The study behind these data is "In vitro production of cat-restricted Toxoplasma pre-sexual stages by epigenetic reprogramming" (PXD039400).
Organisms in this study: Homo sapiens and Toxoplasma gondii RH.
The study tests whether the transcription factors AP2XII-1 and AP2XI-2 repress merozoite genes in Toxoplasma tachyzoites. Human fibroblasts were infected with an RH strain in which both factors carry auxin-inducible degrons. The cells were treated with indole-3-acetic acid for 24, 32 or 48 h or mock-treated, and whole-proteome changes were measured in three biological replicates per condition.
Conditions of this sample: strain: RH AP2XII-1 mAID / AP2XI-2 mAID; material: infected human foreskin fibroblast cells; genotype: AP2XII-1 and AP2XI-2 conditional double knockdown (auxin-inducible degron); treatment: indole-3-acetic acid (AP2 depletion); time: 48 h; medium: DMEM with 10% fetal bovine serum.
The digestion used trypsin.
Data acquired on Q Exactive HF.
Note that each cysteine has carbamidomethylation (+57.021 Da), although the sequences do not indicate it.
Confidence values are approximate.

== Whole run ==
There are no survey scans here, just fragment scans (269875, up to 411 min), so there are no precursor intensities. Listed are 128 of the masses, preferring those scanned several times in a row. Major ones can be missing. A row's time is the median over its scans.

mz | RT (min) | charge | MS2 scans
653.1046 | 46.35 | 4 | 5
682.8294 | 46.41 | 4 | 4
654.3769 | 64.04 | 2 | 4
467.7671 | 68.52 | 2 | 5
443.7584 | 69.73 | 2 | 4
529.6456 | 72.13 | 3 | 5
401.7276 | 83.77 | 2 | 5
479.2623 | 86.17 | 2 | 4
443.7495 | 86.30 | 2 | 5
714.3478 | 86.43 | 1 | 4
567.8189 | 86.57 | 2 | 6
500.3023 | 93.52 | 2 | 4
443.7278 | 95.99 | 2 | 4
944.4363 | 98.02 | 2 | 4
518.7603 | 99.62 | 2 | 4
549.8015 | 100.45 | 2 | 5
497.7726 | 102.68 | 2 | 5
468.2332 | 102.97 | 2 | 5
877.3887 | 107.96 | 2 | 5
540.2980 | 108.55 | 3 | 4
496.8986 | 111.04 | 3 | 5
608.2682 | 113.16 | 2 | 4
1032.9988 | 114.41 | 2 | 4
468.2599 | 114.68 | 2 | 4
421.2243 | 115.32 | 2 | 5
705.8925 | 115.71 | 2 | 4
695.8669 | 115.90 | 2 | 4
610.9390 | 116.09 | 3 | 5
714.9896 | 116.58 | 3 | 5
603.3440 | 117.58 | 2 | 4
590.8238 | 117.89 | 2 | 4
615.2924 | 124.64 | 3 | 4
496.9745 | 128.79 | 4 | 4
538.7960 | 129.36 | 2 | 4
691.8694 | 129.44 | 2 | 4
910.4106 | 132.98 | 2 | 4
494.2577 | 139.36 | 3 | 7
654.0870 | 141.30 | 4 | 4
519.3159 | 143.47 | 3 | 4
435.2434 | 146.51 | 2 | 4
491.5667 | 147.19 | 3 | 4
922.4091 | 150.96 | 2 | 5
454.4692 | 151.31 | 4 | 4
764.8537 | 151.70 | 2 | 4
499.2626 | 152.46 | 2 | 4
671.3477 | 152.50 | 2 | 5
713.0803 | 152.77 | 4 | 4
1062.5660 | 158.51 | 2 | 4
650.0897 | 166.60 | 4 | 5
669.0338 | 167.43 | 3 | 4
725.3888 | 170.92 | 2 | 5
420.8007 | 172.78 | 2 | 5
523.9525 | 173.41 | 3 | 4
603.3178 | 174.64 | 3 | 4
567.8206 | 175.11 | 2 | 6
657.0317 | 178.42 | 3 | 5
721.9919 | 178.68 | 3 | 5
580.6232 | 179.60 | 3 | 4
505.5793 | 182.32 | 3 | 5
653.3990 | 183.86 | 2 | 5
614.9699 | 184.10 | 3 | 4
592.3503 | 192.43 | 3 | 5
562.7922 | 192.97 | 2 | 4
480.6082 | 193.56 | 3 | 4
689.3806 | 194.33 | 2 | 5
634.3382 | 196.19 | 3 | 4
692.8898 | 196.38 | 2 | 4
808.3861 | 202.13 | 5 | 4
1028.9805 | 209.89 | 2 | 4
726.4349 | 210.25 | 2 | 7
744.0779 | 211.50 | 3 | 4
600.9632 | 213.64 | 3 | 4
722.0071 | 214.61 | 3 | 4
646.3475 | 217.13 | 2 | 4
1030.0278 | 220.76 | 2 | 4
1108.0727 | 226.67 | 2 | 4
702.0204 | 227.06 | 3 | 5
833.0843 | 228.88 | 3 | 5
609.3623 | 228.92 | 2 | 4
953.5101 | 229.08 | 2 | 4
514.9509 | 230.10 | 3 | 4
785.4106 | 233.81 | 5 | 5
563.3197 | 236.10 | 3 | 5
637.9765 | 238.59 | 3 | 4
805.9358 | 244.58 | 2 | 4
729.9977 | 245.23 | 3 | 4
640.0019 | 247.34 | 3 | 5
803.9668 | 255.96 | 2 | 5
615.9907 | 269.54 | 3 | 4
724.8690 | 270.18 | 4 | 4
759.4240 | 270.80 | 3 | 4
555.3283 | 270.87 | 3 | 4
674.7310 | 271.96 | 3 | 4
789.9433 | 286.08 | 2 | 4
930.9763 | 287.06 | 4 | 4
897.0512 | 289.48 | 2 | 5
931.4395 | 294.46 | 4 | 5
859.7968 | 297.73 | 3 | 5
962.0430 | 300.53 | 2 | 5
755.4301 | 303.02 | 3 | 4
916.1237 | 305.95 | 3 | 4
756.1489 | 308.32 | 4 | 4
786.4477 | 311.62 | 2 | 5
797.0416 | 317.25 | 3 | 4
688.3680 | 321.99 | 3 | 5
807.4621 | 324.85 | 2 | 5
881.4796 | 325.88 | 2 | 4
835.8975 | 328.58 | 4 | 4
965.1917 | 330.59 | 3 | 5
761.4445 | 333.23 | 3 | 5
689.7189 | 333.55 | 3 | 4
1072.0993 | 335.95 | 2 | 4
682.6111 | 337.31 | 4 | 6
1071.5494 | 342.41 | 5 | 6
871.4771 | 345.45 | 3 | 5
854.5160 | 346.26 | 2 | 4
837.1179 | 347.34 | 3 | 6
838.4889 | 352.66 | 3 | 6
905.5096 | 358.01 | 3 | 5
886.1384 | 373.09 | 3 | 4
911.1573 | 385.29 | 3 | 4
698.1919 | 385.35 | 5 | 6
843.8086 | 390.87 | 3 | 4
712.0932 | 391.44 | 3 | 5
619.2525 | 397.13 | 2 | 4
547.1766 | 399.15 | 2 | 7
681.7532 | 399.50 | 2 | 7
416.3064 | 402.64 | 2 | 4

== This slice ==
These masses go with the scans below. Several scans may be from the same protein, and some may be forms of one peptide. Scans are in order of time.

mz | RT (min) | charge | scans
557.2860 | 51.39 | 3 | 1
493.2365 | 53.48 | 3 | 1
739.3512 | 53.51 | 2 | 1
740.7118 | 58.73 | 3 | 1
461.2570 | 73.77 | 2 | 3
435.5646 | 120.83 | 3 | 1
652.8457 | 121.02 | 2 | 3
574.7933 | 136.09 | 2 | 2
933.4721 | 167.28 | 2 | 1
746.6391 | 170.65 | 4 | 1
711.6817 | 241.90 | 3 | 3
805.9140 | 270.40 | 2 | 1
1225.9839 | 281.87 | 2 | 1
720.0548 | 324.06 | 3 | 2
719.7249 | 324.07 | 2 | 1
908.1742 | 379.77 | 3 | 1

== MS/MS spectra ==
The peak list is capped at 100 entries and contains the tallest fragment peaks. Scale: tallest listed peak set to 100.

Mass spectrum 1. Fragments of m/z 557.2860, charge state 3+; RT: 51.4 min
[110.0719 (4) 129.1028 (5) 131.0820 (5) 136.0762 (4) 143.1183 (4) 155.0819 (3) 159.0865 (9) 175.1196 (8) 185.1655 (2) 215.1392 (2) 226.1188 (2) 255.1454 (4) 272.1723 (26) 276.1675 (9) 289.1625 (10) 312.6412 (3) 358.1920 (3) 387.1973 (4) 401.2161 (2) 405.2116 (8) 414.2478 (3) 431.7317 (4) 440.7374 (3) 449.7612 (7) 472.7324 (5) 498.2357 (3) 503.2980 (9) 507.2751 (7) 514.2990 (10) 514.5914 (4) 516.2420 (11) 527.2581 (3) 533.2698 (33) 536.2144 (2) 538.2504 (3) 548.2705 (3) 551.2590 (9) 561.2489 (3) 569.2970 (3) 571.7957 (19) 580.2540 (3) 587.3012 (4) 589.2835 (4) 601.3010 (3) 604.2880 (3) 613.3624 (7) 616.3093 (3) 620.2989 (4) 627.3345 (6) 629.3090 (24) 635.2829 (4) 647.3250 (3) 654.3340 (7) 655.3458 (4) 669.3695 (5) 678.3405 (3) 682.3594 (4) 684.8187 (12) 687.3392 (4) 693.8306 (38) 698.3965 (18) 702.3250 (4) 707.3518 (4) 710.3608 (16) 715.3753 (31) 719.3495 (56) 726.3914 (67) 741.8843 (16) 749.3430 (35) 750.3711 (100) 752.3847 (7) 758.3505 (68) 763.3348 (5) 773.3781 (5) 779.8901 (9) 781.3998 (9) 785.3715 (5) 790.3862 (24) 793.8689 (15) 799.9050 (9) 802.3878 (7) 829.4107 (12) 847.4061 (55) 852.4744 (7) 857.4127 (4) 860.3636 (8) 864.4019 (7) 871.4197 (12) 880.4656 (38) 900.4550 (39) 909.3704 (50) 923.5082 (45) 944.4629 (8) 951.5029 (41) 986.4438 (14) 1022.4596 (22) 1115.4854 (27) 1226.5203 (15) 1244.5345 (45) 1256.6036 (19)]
Possible peptides:
- AVSRPTGGPGAWQETR (confidence 0.99)
Peak identities:
175.1196: y(1)
276.1675: y(2)
405.2116: y(3)
533.2698: y(4)
719.3495: y(5)
790.3862: y(6)
847.4061: y(7)
944.4629: y(8)
472.7324: y(8) 2+
1256.6036: y(12)
750.3711: y(14) 2+
799.9050: y(15) 2+
414.2478: b(4)
669.3695: b(7)
726.3914: b(8)
880.4656: b(10)
440.7374: b(10) 2+
951.5029: b(11)
569.2970: b(12) 2+
387.1973: y(3)-H2O
516.2420: y(4)-NH3
702.3250: y(5)-NH3
620.2989: y(12)-NH3 2+
431.7317: b(10)-H2O 2+
143.1183: a(2)
698.3965: a(8)
852.4744: a(10)
923.5082: a(11)
226.1188: internal PGA

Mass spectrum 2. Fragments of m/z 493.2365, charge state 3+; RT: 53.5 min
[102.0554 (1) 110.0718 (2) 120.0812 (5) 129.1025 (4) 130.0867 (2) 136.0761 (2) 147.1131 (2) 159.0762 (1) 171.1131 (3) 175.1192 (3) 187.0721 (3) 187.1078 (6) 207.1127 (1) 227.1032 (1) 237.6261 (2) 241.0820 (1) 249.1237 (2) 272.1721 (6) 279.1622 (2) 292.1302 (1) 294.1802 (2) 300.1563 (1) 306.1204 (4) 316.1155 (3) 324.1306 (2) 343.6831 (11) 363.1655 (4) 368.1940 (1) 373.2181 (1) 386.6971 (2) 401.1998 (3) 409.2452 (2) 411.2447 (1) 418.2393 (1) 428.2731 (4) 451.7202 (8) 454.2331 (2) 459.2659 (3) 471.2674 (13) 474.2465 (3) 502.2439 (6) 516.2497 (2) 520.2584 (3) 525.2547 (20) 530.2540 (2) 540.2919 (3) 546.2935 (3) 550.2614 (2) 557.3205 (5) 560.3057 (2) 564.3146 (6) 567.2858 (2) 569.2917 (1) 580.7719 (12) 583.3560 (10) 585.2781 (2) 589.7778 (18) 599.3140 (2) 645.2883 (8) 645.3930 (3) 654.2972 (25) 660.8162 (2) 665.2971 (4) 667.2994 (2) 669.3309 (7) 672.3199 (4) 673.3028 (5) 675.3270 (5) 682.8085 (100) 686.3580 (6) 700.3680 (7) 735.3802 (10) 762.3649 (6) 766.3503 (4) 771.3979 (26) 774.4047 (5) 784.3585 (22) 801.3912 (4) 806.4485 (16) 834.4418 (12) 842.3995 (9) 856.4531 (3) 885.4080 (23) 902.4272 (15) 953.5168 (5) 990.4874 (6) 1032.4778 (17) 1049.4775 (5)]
Possible peptides:
- LGEEFTDEERPR (confidence 0.99)
Peak identities:
175.1192: y(1)
272.1721: y(2)
428.2731: y(3)
557.3205: y(4)
279.1622: y(4) 2+
686.3580: y(5)
343.6831: y(5) 2+
801.3912: y(6)
401.1998: y(6) 2+
902.4272: y(7)
451.7202: y(7) 2+
525.2547: y(8) 2+
589.7778: y(9) 2+
654.2972: y(10) 2+
682.8085: y(11) 2+
171.1131: b(2)
300.1563: b(3)
411.2447: y(3)-NH3
540.2919: y(4)-NH3
669.3309: y(5)-NH3
784.3585: y(6)-NH3
885.4080: y(7)-NH3
1032.4778: y(8)-NH3
516.2497: y(8)-H2O 2+
580.7719: y(9)-H2O 2+
645.2883: y(10)-H2O 2+
159.0762: internal GE-CO
187.0721: internal GE
249.1237: internal FT
316.1155: internal GEE
102.0554: Imm-E
120.0812: Imm-F

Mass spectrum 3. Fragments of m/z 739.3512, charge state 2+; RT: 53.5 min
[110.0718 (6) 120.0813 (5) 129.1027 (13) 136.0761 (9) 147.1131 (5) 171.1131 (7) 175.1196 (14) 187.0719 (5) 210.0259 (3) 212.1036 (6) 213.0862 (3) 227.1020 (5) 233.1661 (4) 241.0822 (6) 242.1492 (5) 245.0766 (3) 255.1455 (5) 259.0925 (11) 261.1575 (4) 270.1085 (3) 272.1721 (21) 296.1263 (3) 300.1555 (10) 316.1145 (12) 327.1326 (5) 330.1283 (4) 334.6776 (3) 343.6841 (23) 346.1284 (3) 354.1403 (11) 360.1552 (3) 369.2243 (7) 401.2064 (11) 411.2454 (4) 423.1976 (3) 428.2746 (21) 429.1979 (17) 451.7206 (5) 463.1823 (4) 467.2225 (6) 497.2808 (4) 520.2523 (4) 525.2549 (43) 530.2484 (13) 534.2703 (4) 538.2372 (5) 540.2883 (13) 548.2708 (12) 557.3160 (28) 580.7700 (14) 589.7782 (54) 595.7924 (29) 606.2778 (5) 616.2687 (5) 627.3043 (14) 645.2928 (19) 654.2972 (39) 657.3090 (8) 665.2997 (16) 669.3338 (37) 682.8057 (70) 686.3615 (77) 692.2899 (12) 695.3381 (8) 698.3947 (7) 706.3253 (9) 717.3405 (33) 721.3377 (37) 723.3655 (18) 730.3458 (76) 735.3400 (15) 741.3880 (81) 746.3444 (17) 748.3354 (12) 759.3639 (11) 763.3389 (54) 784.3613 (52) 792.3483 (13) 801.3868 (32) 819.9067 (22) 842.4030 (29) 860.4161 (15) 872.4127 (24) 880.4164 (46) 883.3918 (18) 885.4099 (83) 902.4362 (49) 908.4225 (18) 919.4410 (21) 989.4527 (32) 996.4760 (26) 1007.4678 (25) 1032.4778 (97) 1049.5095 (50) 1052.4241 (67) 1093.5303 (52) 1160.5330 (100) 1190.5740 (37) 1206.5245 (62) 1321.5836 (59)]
The same neutral mass as scan 2, in a different charge state and at about the same time. Shared peaks include scan 2's y(5), y(6), y(7), y(7) 2+, y(8) 2+, y(9) 2+, y(10) 2+ and y(11) 2+.
Possible peptides:
- LGEEFTDEERPR (confidence 0.99)
Peak identities:
175.1196: y(1)
272.1721: y(2)
428.2746: y(3)
557.3160: y(4)
686.3615: y(5)
801.3868: y(6)
902.4362: y(7)
451.7206: y(7) 2+
1049.5095: y(8)
525.2549: y(8) 2+
589.7782: y(9) 2+
654.2972: y(10) 2+
682.8057: y(11) 2+
171.1131: b(2)
300.1555: b(3)
429.1979: b(4)
792.3483: b(7)
1206.5245: b(10)
255.1455: y(2)-NH3
411.2454: y(3)-NH3
540.2883: y(4)-NH3
669.3338: y(5)-NH3
784.3613: y(6)-NH3
885.4099: y(7)-NH3
1032.4778: y(8)-NH3
1160.5330: y(9)-H2O
580.7700: y(9)-H2O 2+
645.2928: y(10)-H2O 2+
401.2064: a(4)
730.3458: parent-H2O 2+
187.0719: internal GE
241.0822: internal EE-H2O
245.0766: internal DE
259.0925: internal EE
316.1145: internal GEE
463.1823: internal GEEF
120.0813: Imm-F

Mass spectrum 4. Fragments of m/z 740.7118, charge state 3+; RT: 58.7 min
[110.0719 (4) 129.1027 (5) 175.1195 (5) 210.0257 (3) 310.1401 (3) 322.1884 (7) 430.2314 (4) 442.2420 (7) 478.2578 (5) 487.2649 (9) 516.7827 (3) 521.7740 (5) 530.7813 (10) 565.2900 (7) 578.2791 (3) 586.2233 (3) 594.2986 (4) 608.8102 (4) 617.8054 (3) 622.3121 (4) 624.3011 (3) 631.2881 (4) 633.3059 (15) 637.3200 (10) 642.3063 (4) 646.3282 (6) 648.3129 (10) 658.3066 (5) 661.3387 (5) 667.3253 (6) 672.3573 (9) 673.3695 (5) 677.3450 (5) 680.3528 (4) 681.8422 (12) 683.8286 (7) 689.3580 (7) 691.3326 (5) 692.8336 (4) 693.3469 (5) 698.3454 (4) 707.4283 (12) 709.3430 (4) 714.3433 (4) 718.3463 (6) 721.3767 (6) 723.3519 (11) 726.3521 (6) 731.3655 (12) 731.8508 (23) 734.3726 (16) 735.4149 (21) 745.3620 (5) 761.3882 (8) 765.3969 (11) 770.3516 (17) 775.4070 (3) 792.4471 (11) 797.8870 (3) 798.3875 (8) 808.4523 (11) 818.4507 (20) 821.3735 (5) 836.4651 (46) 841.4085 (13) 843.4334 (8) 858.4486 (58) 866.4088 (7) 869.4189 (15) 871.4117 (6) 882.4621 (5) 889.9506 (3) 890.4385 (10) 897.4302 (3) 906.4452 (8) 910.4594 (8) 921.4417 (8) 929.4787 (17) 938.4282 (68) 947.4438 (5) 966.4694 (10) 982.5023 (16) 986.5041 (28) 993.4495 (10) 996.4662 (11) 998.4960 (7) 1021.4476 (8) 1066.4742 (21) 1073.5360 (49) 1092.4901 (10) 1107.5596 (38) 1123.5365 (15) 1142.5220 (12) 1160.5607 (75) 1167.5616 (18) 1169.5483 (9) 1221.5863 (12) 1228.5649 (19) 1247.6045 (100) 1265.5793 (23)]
Possible peptides:
- RSPTPPVTHSSSGAPIWTGER (confidence 0.99)
Peak identities:
175.1195: y(1)
648.3129: y(5)
761.3882: y(6)
858.4486: y(7)
929.4787: y(8)
986.5041: y(9)
1073.5360: y(10)
1160.5607: y(11)
1247.6045: y(12)
624.3011: y(12) 2+
692.8336: y(13) 2+
841.4085: y(16) 2+
889.9506: y(17) 2+
442.2420: b(4)
735.4149: b(7)
836.4651: b(8)
487.2649: b(9) 2+
530.7813: b(10) 2+
617.8054: b(12) 2+
646.3282: b(13) 2+
681.8422: b(14) 2+
631.2881: y(5)-NH3
683.8286: y(13)-H2O 2+
818.4507: b(8)-H2O
478.2578: b(9)-H2O 2+
521.7740: b(10)-H2O 2+
565.2900: b(11)-H2O 2+
608.8102: b(12)-H2O 2+
637.3200: b(13)-H2O 2+
110.0719: Imm-H

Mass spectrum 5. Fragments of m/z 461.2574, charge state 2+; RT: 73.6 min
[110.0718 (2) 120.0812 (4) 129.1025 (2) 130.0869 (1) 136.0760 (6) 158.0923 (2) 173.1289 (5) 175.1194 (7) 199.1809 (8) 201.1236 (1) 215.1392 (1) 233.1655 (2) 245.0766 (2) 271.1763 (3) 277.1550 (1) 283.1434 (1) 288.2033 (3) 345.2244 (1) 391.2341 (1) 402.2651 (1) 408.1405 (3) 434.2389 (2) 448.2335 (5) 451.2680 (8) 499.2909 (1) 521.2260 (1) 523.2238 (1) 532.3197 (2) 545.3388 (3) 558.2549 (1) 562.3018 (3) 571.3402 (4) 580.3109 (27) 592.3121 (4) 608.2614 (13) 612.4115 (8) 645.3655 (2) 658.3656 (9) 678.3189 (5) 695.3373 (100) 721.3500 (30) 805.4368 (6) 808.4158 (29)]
Possible peptides:
- LIDEYLR (confidence 0.98)
Peak identities:
175.1194: y(1)
288.2033: y(2)
451.2680: y(3)
580.3109: y(4)
695.3373: y(5)
808.4158: y(6)
158.0923: y(1)-NH3
271.1763: y(2)-NH3
434.2389: y(3)-NH3
562.3018: y(4)-H2O
199.1809: a(2)
245.0766: internal DE
277.1550: internal YL
408.1405: internal DEY
521.2260: internal IDEY
136.0760: Imm-Y

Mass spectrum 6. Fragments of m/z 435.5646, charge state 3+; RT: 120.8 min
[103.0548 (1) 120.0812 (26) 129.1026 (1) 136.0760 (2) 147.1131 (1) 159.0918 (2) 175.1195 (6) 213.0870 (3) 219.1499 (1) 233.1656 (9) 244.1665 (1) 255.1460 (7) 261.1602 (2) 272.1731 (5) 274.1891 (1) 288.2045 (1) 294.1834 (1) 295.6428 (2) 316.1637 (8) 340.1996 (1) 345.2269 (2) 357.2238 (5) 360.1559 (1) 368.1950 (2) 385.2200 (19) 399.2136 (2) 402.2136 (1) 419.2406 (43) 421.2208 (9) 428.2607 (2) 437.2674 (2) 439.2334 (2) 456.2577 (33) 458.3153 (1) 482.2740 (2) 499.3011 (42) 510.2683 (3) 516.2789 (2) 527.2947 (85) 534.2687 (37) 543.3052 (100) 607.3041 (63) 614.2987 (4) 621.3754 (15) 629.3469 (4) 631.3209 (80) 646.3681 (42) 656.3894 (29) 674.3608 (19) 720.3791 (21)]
Possible peptides:
- RLDAAFPDFPR (confidence 0.99)
Peak identities:
175.1195: y(1)
272.1731: y(2)
419.2406: y(3)
534.2687: y(4)
631.3209: y(5)
316.1637: y(5) 2+
385.2200: b(3)
456.2577: b(4)
527.2947: b(5)
674.3608: b(6)
255.1460: y(2)-NH3
402.2136: y(3)-NH3
614.2987: y(5)-NH3
368.1950: b(3)-NH3
439.2334: b(4)-NH3
510.2683: b(5)-NH3
357.2238: a(3)
428.2607: a(4)
499.3011: a(5)
646.3681: a(6)
213.0870: internal PD
360.1559: internal FPD
120.0812: Imm-F

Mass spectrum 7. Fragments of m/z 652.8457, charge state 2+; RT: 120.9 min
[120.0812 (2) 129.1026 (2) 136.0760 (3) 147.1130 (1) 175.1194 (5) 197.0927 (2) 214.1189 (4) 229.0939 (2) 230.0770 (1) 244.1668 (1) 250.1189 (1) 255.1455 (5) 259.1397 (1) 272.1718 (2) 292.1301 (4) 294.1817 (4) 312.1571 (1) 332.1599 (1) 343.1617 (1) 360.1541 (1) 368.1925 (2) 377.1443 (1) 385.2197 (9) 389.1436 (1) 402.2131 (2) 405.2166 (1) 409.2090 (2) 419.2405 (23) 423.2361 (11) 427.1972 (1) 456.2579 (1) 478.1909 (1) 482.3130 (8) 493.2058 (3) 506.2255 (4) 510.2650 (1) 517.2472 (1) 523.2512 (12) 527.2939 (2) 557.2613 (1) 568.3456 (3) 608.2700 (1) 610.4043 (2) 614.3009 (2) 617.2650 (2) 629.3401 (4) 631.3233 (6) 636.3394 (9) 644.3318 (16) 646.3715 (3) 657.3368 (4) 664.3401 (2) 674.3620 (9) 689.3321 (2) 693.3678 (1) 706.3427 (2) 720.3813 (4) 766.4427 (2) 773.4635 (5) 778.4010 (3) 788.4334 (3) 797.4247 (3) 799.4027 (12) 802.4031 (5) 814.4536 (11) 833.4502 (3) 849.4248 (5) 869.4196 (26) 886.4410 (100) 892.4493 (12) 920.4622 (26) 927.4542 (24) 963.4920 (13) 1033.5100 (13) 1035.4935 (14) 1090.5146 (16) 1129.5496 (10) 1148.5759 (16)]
Same neutral mass as scan 6, at another charge and at about the same time. Recurring here: scan 6's b(3), b(4), b(5), b(6), y(1), y(2), y(3) and y(5).
Possible peptides:
- RLDAAFPDFPR (confidence 0.99)
Peak identities:
175.1194: y(1)
272.1718: y(2)
419.2405: y(3)
631.3233: y(5)
849.4248: y(7)
920.4622: y(8)
1035.4935: y(9)
1148.5759: y(10)
385.2197: b(3)
456.2579: b(4)
527.2939: b(5)
674.3620: b(6)
886.4410: b(8)
1033.5100: b(9)
255.1455: y(2)-NH3
402.2131: y(3)-NH3
368.1925: b(3)-NH3
510.2650: b(5)-NH3
657.3368: b(6)-NH3
869.4196: b(8)-NH3
646.3715: a(6)
644.3318: parent-NH3 2+
360.1541: internal FPD
120.0812: Imm-F

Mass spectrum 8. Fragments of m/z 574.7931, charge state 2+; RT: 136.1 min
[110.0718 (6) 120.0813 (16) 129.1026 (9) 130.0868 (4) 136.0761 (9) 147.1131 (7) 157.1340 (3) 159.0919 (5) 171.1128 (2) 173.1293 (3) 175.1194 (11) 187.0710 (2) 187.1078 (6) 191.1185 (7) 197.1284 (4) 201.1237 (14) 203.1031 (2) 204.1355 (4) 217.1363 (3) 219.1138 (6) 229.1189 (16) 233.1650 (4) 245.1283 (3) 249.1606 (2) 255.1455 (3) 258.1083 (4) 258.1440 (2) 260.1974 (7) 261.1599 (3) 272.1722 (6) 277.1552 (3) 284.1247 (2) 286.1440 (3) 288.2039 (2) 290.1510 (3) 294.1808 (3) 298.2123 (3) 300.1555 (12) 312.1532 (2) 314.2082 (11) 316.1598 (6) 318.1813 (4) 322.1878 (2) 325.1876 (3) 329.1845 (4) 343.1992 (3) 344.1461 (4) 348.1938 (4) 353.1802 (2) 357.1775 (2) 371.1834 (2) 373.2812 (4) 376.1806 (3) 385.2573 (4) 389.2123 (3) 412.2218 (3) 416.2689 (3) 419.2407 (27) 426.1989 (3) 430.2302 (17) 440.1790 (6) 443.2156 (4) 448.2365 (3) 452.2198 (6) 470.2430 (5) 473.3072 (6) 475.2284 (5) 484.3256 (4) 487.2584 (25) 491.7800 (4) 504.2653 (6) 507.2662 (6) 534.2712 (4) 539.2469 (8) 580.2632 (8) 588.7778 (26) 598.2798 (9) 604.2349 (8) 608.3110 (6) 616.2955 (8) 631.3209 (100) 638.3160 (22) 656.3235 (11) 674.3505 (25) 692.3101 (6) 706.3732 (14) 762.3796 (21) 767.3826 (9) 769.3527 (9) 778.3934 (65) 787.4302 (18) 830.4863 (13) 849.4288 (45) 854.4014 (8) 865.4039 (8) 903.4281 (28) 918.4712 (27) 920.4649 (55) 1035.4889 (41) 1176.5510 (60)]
Against scan 6, this peptide measures about 156.10 Da lighter. Recurring here: scan 6's y(1), y(2), y(3), y(4) and y(5). Shifted by that mass: scan 6's b(3) to 229.1189 (b(2) here), b(4) to 300.1555 (b(3) here).
Possible peptides:
- LDAAFPDFPR (confidence 0.99)
Peak identities:
175.1194: y(1)
272.1722: y(2)
419.2407: y(3)
534.2712: y(4)
631.3209: y(5)
778.3934: y(6)
849.4288: y(7)
920.4649: y(8)
1035.4889: y(9)
229.1189: b(2)
300.1555: b(3)
255.1455: y(2)-NH3
452.2198: y(8)-NH3 2+
353.1802: b(4)-H2O
201.1237: a(2)
187.0710: internal DA
191.1185: internal AF-CO
217.1363: internal FP-CO
219.1138: internal AF
245.1283: internal FP
258.1083: internal DAA
290.1510: internal AAF
120.0813: Imm-F

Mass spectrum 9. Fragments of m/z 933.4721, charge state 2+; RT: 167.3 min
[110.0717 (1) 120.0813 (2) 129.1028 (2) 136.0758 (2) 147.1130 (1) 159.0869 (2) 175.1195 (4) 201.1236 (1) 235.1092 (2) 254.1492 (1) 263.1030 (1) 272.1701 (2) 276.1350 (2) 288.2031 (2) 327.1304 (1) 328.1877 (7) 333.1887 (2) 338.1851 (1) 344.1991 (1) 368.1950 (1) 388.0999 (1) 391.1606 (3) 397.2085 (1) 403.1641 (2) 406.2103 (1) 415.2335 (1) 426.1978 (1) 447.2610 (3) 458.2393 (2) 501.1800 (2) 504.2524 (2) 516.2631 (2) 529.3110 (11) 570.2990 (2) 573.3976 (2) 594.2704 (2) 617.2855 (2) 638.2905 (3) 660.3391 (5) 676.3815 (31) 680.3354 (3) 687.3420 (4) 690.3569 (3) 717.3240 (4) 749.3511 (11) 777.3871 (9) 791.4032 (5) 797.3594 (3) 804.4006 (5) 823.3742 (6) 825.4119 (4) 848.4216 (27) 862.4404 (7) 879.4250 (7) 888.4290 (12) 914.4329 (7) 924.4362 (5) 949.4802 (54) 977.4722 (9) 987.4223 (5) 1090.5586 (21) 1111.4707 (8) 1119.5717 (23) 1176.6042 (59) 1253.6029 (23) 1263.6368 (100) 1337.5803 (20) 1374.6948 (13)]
Possible peptides:
- LVDFQSGGITGDFPVSAR (confidence 0.99)
Peak identities:
175.1195: y(1)
333.1887: y(3)
529.3110: y(5)
676.3815: y(6)
791.4032: y(7)
848.4216: y(8)
949.4802: y(9)
1119.5717: y(11)
1176.6042: y(12)
1263.6368: y(13)
328.1877: b(3)
690.3569: b(6)
804.4006: b(8)
415.2335: y(4)-NH3
687.3420: y(14)-H2O 2+
235.1092: internal DF-CO
263.1030: internal DF
276.1350: internal FQ
344.1991: internal FPV
391.1606: internal DFQ
120.0813: Imm-F

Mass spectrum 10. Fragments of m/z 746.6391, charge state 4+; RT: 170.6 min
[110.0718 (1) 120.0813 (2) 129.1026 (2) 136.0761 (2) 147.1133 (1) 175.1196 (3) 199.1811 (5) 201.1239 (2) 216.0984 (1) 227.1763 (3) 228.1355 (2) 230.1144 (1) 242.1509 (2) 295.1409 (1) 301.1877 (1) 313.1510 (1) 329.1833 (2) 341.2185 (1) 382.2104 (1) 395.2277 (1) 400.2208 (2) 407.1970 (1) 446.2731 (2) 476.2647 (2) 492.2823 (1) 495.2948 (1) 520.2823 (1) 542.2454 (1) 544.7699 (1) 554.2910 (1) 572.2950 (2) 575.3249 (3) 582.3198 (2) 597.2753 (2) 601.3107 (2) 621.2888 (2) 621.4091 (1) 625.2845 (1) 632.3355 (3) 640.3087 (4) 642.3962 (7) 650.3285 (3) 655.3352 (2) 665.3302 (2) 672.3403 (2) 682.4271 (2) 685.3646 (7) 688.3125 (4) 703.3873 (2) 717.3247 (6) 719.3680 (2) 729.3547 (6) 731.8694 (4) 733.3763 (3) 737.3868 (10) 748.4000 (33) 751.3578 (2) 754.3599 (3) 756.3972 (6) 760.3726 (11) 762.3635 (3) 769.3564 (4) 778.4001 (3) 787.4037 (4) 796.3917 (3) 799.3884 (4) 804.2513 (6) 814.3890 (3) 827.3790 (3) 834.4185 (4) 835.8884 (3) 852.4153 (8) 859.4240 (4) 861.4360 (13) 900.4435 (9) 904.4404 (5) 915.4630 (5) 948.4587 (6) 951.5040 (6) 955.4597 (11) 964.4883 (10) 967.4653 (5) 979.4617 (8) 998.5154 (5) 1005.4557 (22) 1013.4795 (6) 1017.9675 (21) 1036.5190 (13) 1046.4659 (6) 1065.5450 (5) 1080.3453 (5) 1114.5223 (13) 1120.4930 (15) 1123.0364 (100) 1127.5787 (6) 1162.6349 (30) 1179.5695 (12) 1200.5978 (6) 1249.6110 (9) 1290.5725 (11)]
Possible peptides:
- LLATGGLLPLGAHVQHDGLDGSDGGGETGLR (confidence 0.90)
Peak identities:
175.1196: y(1)
446.2731: y(4)
575.3249: y(5)
632.3355: y(6)
1005.4557: y(11)
1120.4930: y(12)
1290.5725: y(14)
835.8884: y(17) 2+
1017.9675: y(21) 2+
1123.0364: y(23) 2+
1179.5695: y(24) 2+
227.1763: b(2)
672.3403: y(7)-NH3
729.3547: y(8)-NH3
1114.5223: y(23)-NH3 2+
495.2948: b(6)-H2O
199.1811: a(2)
216.0984: internal TGG
228.1355: internal GGL
230.1144: internal ATG
242.1509: internal LGA
329.1833: internal TGGL
341.2185: internal GGLL
476.2647: internal PLGAH
110.0718: Imm-H

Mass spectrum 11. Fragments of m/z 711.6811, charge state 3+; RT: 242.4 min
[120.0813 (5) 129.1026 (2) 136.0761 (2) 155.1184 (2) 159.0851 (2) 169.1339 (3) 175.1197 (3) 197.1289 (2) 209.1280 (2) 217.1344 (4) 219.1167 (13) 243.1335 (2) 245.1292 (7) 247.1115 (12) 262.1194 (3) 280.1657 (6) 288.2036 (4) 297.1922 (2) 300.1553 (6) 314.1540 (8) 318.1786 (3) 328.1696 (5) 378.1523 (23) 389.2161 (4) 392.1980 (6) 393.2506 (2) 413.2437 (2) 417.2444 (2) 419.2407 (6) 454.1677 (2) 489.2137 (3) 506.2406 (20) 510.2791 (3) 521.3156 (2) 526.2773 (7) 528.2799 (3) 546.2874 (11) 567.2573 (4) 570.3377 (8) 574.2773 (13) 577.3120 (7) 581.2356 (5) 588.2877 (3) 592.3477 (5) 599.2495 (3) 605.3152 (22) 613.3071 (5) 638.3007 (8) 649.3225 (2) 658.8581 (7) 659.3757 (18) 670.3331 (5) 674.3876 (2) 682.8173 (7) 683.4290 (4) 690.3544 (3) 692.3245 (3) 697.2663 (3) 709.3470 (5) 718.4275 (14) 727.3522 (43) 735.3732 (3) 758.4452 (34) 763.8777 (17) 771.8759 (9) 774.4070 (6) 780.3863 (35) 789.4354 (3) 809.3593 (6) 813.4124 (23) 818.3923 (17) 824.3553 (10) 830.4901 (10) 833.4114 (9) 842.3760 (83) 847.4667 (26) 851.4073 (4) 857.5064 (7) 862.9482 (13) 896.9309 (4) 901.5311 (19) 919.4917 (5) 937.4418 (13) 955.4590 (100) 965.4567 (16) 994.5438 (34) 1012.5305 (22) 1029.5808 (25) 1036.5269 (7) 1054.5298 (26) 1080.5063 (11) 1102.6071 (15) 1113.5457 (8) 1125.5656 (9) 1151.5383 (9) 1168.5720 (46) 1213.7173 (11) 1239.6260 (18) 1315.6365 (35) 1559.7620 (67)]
Possible peptides: unidentified

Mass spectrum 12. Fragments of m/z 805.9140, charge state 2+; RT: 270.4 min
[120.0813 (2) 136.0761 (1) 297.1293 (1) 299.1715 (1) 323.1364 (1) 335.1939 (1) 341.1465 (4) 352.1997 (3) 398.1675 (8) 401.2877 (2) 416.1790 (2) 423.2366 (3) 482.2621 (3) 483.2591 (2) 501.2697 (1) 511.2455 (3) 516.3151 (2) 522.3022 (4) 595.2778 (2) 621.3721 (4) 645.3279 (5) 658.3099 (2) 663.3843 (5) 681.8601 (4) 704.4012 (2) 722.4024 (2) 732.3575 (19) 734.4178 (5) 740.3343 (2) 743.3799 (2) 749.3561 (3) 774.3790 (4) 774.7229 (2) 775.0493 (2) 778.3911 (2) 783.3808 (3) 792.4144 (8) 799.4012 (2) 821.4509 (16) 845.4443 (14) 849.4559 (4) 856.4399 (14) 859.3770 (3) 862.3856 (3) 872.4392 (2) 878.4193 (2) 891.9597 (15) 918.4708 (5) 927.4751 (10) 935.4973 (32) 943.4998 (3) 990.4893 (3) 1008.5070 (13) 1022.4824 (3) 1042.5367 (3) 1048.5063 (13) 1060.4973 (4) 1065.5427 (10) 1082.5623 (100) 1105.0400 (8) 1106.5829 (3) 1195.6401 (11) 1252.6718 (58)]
Possible peptides:
- ETQGIFNSAFDLLR (confidence 0.99)
Peak identities:
401.2877: y(3)
516.3151: y(4)
663.3843: y(5)
734.4178: y(6)
821.4509: y(7)
935.4973: y(8)
1082.5623: y(9)
1195.6401: y(10)
1252.6718: y(11)
416.1790: b(4)
918.4708: y(8)-NH3
1065.5427: y(9)-NH3
681.8601: y(12)-H2O 2+
341.1465: b(3)-H2O
398.1675: b(4)-H2O
299.1715: internal QGI
120.0813: Imm-F
Another precursor seems to contribute: TIHAVVTLEAAHPDQQAALDEYISYFTSK/4 at m/z 805.41, with y(3) 335.1939, b(3) 352.1997, b(4) 423.2366, y(4) 482.2621, b(5) 522.3022, b(6) 621.3721, y(5) 645.3279, y(6) 732.3575, y(7) 845.4443, y(8) 1008.5070

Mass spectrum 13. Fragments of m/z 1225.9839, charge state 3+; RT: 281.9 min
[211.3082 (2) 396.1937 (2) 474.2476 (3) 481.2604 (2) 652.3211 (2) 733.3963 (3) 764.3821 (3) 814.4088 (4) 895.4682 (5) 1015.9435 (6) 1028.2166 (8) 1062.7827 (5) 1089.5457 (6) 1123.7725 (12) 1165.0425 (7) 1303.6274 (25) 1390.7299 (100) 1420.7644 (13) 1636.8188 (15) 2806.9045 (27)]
Possible peptides:
- SPAPASASLLPPAEPLQLALNPVHPNVFVTGDNQGR isolated at M+1 (confidence 0.60)
- none of these (confidence 0.40)
Peak identities:
474.2476: y(4)
1303.6274: y(12)
652.3211: y(12) 2+
1636.8188: y(15)
1390.7299: y(26) 2+
764.3821: b(9)-H2O

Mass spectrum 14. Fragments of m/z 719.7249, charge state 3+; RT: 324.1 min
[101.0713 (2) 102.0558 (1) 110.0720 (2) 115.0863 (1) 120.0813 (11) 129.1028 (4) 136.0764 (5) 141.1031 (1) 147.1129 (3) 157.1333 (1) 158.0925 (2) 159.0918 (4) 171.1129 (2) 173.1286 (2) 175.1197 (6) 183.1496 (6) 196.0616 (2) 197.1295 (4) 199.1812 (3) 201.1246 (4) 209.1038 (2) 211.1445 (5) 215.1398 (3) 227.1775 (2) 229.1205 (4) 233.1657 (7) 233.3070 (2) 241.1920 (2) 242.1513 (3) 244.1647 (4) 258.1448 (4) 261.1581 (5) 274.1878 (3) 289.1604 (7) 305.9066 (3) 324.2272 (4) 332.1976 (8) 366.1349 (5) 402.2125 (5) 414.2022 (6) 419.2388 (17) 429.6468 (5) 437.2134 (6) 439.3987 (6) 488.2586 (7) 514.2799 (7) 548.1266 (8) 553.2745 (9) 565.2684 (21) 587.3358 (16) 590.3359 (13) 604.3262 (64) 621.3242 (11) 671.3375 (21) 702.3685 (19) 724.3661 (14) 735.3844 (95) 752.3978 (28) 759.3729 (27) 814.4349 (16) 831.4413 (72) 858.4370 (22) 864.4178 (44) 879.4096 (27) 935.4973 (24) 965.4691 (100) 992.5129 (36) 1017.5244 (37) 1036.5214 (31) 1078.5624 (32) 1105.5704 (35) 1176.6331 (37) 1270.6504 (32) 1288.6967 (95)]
Possible peptides:
- AAVDGVSAVVPLLTEGIFENR (confidence 0.99)
Peak identities:
175.1197: y(1)
289.1604: y(2)
565.2684: y(4)
735.3844: y(6)
864.4178: y(7)
965.4691: y(8)
1078.5624: y(9)
1288.6967: y(11)
242.1513: b(3)
414.2022: b(5)
671.3375: b(8)
158.0925: y(1)-NH3
814.4349: y(15)-NH3 2+
752.3978: b(9)-H2O
115.0863: a(2)
171.1129: internal AV
183.1496: internal PL-CO
197.1295: internal VP
199.1812: internal LL-CO
211.1445: internal PL
215.1398: internal LT
227.1775: internal LL
258.1448: internal VSA
324.2272: internal PLL
102.0558: Imm-E
120.0813: Imm-F

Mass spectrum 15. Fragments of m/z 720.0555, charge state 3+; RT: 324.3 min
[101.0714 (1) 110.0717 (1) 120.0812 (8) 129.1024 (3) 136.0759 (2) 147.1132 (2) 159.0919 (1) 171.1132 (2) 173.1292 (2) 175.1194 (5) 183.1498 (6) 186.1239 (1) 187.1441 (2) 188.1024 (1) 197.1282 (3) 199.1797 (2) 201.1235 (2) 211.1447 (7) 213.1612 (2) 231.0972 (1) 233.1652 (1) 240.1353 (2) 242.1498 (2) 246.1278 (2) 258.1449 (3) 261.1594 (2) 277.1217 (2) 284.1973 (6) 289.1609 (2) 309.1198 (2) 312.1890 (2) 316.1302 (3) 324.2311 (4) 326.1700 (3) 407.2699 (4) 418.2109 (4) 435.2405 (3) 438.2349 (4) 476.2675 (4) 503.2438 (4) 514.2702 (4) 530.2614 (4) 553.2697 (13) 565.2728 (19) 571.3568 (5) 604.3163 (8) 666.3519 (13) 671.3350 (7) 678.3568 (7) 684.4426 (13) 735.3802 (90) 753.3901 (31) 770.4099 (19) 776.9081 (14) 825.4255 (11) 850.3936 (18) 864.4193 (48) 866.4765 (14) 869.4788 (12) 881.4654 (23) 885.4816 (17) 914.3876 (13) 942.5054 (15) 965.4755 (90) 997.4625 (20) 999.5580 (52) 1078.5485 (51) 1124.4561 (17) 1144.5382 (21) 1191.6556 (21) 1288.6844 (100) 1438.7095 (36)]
Possible peptides:
- AAVDGVSAVVPLLTEGIFENR isolated at M+1 (confidence 0.99)
Peak identities:
175.1194: y(1)
289.1609: y(2)
418.2109: y(3)
565.2728: y(4)
678.3568: y(5)
735.3802: y(6)
864.4193: y(7)
965.4755: y(8)
1078.5485: y(9)
1191.6556: y(10)
1288.6844: y(11)
242.1498: b(3)
671.3350: b(8)
770.4099: b(9)
869.4788: b(10)
171.1132: internal AV
183.1498: internal PL-CO
197.1282: internal VP
211.1447: internal PL
231.0972: internal TE
233.1652: internal IF-CO
240.1353: internal VSA-H2O
258.1449: internal VSA
261.1594: internal IF
120.0812: Imm-F

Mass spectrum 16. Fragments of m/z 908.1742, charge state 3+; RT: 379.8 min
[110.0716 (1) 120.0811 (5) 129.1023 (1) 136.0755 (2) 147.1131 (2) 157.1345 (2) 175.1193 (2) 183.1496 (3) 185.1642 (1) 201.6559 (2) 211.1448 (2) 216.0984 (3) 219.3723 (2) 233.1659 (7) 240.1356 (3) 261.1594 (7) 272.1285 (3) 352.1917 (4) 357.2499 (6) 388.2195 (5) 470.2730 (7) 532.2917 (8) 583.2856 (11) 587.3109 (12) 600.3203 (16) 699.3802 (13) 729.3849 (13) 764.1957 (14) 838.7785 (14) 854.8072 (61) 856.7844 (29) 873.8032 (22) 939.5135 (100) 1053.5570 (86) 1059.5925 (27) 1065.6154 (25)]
Possible peptides:
- LFVGDASGLVVVLSQALNPIENEPLK (confidence 0.60)
- none of these (confidence 0.40)
Peak identities:
147.1131: y(1)
357.2499: y(3)
729.3849: y(6)
939.5135: y(8)
1053.5570: y(9)
261.1594: b(2)
129.1023: y(1)-H2O
233.1659: a(2)
183.1496: internal PI-CO
211.1448: internal PI
216.0984: internal SQ
120.0811: Imm-F

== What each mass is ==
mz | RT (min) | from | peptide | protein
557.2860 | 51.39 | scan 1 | AVSRPTGGPGAWQETR | Corepressor complex CRC230 (A0A0F7V117)
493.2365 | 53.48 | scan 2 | LGEEFTDEERPR | Corepressor complex CRC230 (A0A0F7V117)
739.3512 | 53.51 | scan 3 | LGEEFTDEERPR | Corepressor complex CRC230 (A0A0F7V117)
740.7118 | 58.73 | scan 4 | RSPTPPVTHSSSGAPIWTGER | Corepressor complex CRC230 (A0A0F7V117)
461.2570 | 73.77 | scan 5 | LIDEYLR | Corepressor complex CRC230 (A0A0F7V117)
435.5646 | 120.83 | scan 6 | RLDAAFPDFPR | Corepressor complex CRC230 (A0A0F7V117)
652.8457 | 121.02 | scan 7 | RLDAAFPDFPR | Corepressor complex CRC230 (A0A0F7V117)
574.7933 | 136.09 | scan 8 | LDAAFPDFPR | Corepressor complex CRC230 (A0A0F7V117)
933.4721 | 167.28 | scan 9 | LVDFQSGGITGDFPVSAR | WD domain, G-beta repeat-containing protein (B9PGW0)
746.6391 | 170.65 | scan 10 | LLATGGLLPLGAHVQHDGLDGSDGGGETGLR | WD domain, G-beta repeat-containing protein (B9PGW0)
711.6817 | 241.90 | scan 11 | unassigned | -
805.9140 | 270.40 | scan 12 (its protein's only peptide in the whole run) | ETQGIFNSAFDLLR | Zinc finger (CCCH type) protein, putative (A0A0F7V5I5) (rests on one peptide)
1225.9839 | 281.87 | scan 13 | SPAPASASLLPPAEPLQLALNPVHPNVFVTGDNQGR isolated at M+1 (uncertain) | WD domain, G-beta repeat-containing protein (B9PGW0), if the peptide is right
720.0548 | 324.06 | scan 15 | AAVDGVSAVVPLLTEGIFENR isolated at M+1 | WD domain, G-beta repeat-containing protein (B9PGW0)
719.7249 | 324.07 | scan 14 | AAVDGVSAVVPLLTEGIFENR | WD domain, G-beta repeat-containing protein (B9PGW0)
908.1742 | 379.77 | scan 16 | LFVGDASGLVVVLSQALNPIENEPLK (uncertain) | WD domain, G-beta repeat-containing protein (B9PGW0), if the peptide is right

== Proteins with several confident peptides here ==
- Scans 1, 2, 3, 4, 5, 6, 7 and 8: 6 peptides of Corepressor complex CRC230 (BN1205_106750, A0A0F7V117, Toxoplasma gondii). These scans cover residues 1628-1638, 1705-1711, 1746-1778 and 1793-1808 of its 1916 residues.
- Scans 9, 10, 14 and 15: 3 peptides of WD domain, G-beta repeat-containing protein (BN1205_015270, B9PGW0, Toxoplasma gondii). These scans cover residues 39-59, 436-453 and 469-499 of its 565 residues. Scans 13 and 16 may belong here too.